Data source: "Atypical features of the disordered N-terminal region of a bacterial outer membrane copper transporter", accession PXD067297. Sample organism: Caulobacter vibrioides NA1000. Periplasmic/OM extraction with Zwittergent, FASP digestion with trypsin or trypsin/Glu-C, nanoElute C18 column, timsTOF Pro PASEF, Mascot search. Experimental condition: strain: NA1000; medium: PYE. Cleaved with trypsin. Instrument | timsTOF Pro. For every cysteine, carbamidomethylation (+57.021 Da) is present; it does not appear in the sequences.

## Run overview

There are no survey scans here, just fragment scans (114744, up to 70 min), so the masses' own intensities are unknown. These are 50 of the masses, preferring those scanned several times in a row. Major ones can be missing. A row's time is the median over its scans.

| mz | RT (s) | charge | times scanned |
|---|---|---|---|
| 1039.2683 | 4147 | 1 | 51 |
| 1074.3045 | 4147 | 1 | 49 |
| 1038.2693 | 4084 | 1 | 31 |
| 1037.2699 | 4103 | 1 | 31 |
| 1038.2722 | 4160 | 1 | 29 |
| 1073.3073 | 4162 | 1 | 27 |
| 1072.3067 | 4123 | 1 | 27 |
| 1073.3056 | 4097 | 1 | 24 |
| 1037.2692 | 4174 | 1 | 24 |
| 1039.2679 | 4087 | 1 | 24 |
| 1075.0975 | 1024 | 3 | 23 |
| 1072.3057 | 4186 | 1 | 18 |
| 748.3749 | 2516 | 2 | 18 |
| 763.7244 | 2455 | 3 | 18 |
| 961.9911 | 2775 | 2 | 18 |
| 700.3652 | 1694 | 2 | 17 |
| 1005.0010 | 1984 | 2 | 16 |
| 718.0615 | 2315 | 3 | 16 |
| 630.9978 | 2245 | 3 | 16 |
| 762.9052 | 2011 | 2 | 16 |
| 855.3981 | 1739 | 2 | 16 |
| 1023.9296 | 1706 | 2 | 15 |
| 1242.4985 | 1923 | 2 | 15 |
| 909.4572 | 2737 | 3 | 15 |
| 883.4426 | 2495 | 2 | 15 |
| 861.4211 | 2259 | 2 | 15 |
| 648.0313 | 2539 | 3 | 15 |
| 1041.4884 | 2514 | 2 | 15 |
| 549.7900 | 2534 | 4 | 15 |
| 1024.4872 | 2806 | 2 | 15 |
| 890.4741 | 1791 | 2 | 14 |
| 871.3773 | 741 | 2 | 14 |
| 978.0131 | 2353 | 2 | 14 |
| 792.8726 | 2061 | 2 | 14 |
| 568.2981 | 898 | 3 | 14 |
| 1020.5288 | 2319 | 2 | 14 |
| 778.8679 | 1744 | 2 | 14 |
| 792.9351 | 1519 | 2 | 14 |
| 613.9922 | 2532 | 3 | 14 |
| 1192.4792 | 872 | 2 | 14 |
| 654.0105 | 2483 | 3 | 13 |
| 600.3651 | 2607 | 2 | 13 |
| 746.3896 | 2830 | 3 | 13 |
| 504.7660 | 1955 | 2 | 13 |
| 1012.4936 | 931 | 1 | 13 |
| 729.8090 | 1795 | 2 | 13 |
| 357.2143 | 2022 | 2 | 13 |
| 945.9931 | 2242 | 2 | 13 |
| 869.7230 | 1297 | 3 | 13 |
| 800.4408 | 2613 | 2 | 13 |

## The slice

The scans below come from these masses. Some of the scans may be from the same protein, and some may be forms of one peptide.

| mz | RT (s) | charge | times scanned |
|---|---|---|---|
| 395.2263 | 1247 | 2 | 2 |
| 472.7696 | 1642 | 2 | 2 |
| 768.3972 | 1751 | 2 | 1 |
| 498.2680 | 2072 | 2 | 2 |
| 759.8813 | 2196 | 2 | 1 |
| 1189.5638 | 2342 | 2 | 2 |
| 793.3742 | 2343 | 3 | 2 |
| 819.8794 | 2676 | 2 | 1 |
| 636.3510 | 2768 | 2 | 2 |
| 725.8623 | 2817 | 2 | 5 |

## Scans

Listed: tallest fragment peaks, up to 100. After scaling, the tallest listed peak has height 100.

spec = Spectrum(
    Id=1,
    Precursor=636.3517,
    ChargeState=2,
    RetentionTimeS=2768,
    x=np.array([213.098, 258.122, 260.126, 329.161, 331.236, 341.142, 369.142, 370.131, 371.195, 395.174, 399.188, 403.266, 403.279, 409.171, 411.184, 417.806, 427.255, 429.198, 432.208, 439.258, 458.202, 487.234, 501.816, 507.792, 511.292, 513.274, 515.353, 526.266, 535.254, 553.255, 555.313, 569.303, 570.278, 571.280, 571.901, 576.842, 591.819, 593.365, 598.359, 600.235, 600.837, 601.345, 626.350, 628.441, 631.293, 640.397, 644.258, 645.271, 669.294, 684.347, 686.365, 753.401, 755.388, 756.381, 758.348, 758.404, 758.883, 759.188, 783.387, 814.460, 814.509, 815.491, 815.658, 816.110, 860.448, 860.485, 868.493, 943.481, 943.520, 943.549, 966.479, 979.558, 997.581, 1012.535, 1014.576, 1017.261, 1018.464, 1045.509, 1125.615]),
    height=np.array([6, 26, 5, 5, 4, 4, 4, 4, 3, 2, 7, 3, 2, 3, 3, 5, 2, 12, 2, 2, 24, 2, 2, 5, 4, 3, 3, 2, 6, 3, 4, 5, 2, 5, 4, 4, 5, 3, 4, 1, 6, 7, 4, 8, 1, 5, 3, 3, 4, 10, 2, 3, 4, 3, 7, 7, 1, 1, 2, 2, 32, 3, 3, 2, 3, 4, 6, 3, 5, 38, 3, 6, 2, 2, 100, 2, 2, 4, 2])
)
Matches:
#1 AWAEGELIAALK | 99%
From: Membrane-bound lytic murein transglycosylase B (CCNA_03431, A0A0H3CBK3)
Matched peaks: b(2) (258.122), b(3) (329.161), y(3) (331.236), ELIA internal (427.255), EGEL internal (429.198), b(4) (458.202), y(10)^2 (507.792), y(5) (515.353), y(11)-18^2 (591.819), y(11)^2 (600.837), y(6) (628.441), b(6) (644.258), y(8) (814.509), y(9) (943.549), y(10) (1014.576), b(11) (1125.615)

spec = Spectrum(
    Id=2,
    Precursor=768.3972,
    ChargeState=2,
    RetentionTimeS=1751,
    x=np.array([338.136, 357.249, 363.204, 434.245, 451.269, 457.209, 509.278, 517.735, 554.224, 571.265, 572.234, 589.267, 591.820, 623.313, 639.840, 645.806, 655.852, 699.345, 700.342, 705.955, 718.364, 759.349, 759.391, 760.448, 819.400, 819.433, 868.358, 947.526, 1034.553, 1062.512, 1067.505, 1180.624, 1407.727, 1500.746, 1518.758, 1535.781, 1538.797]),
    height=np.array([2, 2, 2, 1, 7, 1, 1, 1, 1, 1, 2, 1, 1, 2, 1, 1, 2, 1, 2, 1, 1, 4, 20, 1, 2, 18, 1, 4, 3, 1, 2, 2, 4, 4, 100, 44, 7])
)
Matches:
#1 QPEFSKPVGDYIR | 99%
From: Membrane-bound lytic murein transglycosylase B (CCNA_03431, A0A0H3CBK3)
Matched peaks: b(3)-17 (338.136), FSK internal (363.204), y(3)-17 (434.245), y(3) (451.269), y(9)-17^2 (509.278), b(5)-17 (572.234), b(5) (589.267), y(5) (623.313), y(11)^2 (655.852), b(6)-18 (699.345), b(6)-17 (700.342), p-18^2 (759.391), y(7) (819.433), y(8) (947.526), y(9) (1034.553), b(10)-18 (1067.505), y(12) (1407.727), p (1535.781)

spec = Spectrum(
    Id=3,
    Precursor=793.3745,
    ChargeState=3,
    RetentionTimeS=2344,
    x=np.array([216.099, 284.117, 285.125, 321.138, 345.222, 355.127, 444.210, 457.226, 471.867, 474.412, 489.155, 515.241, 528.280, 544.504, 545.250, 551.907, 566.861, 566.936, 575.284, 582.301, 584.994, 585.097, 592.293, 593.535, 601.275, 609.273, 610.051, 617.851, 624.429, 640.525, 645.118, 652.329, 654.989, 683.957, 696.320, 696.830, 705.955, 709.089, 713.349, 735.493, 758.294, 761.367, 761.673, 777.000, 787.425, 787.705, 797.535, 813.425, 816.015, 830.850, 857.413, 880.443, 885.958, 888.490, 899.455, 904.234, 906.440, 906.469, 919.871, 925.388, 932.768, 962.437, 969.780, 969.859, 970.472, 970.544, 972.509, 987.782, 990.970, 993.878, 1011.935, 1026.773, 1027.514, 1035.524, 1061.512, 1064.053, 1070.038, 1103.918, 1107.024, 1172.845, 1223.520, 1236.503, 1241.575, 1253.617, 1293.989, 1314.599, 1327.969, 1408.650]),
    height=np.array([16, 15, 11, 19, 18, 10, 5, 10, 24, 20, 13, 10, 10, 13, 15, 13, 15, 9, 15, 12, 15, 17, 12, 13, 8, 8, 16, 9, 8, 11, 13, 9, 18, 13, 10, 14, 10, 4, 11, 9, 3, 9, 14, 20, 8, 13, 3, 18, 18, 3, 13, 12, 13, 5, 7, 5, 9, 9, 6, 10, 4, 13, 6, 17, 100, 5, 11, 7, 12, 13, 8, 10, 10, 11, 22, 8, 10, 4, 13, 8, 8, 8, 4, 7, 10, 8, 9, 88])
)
Matches:
#1 AWQQSQQLPADGYLSNDMVAR | 60%
#2 other | 40%
From: Membrane-bound lytic murein transglycosylase B (CCNA_03431, A0A0H3CBK3), if the peptide is right
Matched peaks: y(3) (345.222), b(5) (601.275), y(13)-17^2 (696.320), y(14)^2 (761.367), p-17^3 (787.705), y(16)-18^2 (880.443), b(8) (970.472), y(11)-17 (1223.520), y(13) (1408.650)

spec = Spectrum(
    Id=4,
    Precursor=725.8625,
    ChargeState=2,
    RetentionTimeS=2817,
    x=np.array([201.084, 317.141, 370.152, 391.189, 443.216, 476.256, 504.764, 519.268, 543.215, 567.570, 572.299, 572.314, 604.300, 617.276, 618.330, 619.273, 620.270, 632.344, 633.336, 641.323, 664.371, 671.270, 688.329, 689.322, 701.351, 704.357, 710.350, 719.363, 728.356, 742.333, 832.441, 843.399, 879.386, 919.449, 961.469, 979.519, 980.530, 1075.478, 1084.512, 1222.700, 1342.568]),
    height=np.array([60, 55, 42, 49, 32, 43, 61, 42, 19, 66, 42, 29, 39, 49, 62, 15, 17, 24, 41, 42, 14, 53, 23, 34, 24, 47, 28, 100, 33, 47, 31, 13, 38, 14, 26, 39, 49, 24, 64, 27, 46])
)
Matches:
#1 DQLDFLSQIESR | 90%
From: Membrane-bound lytic murein transglycosylase B (CCNA_03431, A0A0H3CBK3)
Matched peaks: y(3) (391.189), b(5) (619.273), y(5) (632.344), y(6)-18 (701.351), y(6) (719.363), y(7) (832.441), y(8) (979.519)

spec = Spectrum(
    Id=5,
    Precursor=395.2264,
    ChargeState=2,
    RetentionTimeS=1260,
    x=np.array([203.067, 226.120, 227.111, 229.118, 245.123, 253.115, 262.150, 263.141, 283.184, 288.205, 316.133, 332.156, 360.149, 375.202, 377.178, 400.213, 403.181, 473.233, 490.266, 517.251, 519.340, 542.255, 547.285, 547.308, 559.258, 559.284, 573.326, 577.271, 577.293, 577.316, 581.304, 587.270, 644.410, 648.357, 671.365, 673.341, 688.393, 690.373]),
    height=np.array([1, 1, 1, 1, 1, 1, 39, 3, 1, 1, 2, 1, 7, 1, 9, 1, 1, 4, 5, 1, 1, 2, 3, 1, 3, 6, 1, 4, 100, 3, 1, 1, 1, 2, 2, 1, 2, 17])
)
Matches:
#1 VISLDSR | 99%
From: Membrane-bound lytic murein transglycosylase B (CCNA_03431, A0A0H3CBK3)
Matched peaks: DS internal (203.067), LD internal (229.118), y(2)-17 (245.123), y(2) (262.150), y(3)-17 (360.149), y(3) (377.178), SLDS internal (403.181), y(4)-17 (473.233), y(4) (490.266), y(5)-18 (559.284), y(5) (577.293), y(6)-17 (673.341), y(6) (690.373)

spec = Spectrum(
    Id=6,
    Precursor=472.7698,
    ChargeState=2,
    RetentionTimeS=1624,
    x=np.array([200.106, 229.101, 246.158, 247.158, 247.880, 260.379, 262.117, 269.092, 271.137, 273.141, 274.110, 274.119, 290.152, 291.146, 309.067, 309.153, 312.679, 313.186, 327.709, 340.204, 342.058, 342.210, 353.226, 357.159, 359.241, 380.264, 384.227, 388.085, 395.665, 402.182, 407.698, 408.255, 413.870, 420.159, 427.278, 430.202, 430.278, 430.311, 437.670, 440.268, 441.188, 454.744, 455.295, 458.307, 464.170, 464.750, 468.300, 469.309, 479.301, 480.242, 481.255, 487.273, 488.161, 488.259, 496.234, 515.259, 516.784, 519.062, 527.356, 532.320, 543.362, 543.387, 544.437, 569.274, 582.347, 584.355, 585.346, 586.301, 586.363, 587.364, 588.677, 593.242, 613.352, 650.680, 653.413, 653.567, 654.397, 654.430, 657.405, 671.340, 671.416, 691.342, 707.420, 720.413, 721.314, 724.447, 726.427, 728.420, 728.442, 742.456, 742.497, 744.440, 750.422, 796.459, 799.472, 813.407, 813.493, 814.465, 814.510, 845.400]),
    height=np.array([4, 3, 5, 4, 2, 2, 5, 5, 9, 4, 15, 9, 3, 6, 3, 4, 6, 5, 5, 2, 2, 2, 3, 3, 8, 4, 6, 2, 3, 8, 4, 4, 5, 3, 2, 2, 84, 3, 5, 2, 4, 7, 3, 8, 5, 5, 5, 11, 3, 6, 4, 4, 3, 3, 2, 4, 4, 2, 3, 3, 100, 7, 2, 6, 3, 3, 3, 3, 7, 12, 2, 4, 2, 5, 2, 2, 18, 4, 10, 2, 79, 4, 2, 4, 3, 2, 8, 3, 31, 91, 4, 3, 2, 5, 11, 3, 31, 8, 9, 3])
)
Matches:
#1 MAAQIALAR | 99%
From: Membrane-bound lytic murein transglycosylase B (CCNA_03431, A0A0H3CBK3)
Matched peaks: y(2) (246.158), b(3) (274.119), AQI internal (313.186), y(3)-17 (342.210), y(3) (359.241), b(4) (402.182), y(4) (430.278), a(5) (487.273), b(5) (515.259), y(5) (543.362), b(6)-17 (569.274), b(6) (586.301), y(6)-17 (654.397), y(6) (671.416), y(7) (742.456), y(8)-17 (796.459), y(8) (813.493)

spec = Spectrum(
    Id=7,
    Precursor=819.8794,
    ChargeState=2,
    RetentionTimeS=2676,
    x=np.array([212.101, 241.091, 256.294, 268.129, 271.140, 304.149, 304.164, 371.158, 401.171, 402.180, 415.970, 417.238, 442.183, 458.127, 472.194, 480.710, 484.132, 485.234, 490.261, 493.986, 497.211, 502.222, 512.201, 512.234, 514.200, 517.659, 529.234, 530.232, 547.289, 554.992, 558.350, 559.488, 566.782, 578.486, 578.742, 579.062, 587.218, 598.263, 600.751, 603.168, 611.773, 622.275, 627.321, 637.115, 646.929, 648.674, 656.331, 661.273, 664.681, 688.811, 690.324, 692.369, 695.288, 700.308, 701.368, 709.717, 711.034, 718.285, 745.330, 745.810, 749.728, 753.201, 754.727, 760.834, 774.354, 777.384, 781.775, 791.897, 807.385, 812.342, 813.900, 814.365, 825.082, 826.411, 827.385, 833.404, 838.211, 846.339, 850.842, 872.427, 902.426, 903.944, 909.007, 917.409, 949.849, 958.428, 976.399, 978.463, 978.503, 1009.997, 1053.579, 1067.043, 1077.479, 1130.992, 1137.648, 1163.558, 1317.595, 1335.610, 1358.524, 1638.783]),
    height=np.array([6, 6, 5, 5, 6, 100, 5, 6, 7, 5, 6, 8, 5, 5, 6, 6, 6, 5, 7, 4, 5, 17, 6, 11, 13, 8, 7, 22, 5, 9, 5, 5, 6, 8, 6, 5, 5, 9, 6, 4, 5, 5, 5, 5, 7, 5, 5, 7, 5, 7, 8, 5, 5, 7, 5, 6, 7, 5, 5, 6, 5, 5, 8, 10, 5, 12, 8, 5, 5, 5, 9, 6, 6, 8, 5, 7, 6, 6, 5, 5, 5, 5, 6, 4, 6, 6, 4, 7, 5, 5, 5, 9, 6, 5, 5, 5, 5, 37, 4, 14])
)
Matches:
#1 GSWAGAMGQTQFIPTS | 80%
#2 other | 20%
From: Membrane-bound lytic murein transglycosylase B (CCNA_03431, A0A0H3CBK3), if the peptide is right
Matched peaks: y(3) (304.149), b(4) (402.180), y(4) (417.238), TQFI internal (490.261), b(6)-18 (512.234), b(6) (530.232), b(7) (661.273), y(6) (692.369), b(8) (718.285), y(9) (978.503), y(11)-17 (1163.558), b(13)-18 (1317.595), b(13) (1335.610)

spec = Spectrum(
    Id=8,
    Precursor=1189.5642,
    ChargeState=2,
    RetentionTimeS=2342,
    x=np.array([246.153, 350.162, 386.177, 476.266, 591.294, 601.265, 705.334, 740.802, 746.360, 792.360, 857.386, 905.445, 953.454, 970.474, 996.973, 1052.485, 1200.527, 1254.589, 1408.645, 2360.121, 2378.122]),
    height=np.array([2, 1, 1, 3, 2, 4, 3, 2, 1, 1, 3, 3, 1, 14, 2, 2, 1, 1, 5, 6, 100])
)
Matches:
#1 AWQQSQQLPADGYLSNDMVAR | 99%
From: Membrane-bound lytic murein transglycosylase B (CCNA_03431, A0A0H3CBK3)
Matched peaks: y(2) (246.153), b(3) (386.177), y(4) (476.266), y(5) (591.294), b(5) (601.265), y(6) (705.334), y(7) (792.360), b(7) (857.386), y(8) (905.445), b(8)-17 (953.454), b(8) (970.474), y(18)^2 (996.973), y(19)-17^2 (1052.485), y(13) (1408.645), p (2378.122)

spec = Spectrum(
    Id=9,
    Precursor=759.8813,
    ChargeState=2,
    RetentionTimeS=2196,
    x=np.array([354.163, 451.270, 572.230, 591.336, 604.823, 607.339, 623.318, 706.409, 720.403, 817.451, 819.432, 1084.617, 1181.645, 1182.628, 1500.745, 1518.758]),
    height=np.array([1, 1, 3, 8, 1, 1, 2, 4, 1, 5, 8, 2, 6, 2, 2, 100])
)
Against scan 2, the neutral mass is about 17.03 Da lighter. Shared peaks include that scan's y(3), y(5) and y(7). Shifted by that mass: that scan's b(5) to 572.230.
Matches:
#1 (-17.03)-QPEFSKPVGDYIR | 90%
From: Membrane-bound lytic murein transglycosylase B (CCNA_03431, A0A0H3CBK3)
Matched peaks: y(3) (451.270), b(5) (572.230), y(5) (623.318), y(7) (819.432), y(10) (1181.645), p (1518.758)

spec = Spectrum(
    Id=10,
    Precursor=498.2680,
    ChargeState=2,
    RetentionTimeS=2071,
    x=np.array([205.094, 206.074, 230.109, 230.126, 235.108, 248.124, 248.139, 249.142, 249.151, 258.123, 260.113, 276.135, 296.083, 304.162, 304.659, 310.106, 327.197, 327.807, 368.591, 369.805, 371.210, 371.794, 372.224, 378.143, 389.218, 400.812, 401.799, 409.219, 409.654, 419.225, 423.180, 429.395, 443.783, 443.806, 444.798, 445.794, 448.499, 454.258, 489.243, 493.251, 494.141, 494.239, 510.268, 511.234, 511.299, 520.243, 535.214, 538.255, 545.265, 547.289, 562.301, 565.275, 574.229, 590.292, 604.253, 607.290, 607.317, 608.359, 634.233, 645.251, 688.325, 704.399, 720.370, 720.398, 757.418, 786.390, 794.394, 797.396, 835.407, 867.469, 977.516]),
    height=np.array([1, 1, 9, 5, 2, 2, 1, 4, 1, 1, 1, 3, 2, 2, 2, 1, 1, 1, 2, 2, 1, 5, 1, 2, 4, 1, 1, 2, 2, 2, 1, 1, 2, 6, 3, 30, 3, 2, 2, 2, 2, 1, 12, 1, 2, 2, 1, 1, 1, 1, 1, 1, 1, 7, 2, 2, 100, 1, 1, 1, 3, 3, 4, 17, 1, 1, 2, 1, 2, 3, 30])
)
Matches:
#1 QFIPTSFR | 99%
From: Membrane-bound lytic murein transglycosylase B (CCNA_03431, A0A0H3CBK3)
Matched peaks: SF internal (235.108), a(2) (248.139), b(2)-18 (258.123), b(2) (276.135), y(5)^2 (304.162), b(3)-18 (371.210), b(3) (389.218), y(3) (409.219), y(4) (510.268), y(5)-17 (590.292), y(5) (607.317), y(6) (720.398), y(7) (867.469)

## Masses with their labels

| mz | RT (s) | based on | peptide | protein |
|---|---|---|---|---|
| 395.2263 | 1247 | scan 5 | VISLDSR | Membrane-bound lytic murein transglycosylase B (A0A0H3CBK3) |
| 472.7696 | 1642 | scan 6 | MAAQIALAR | Membrane-bound lytic murein transglycosylase B (A0A0H3CBK3) |
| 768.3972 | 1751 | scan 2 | QPEFSKPVGDYIR | Membrane-bound lytic murein transglycosylase B (A0A0H3CBK3) |
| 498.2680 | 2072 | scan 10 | QFIPTSFR | Membrane-bound lytic murein transglycosylase B (A0A0H3CBK3) |
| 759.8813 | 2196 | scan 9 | (-17.03)-QPEFSKPVGDYIR | Membrane-bound lytic murein transglycosylase B (A0A0H3CBK3) |
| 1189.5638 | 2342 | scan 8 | AWQQSQQLPADGYLSNDMVAR | Membrane-bound lytic murein transglycosylase B (A0A0H3CBK3) |
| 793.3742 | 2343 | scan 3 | AWQQSQQLPADGYLSNDMVAR (uncertain) | Membrane-bound lytic murein transglycosylase B (A0A0H3CBK3), if the peptide is right |
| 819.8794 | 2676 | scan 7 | GSWAGAMGQTQFIPTS (uncertain) | Membrane-bound lytic murein transglycosylase B (A0A0H3CBK3), if the peptide is right |
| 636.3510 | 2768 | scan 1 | AWAEGELIAALK | Membrane-bound lytic murein transglycosylase B (A0A0H3CBK3) |
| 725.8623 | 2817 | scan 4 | DQLDFLSQIESR | Membrane-bound lytic murein transglycosylase B (A0A0H3CBK3) |

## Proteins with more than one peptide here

- Scans 1, 2, 4, 5, 6, 8, 9 and 10: 7 peptides of Membrane-bound lytic murein transglycosylase B (CCNA_03431, A0A0H3CBK3). These scans cover residues 93-112, 128-139, 181-192, 216-223, 374-382 and 404-424 of its 433 residues. Scans 3 and 7 may belong here too.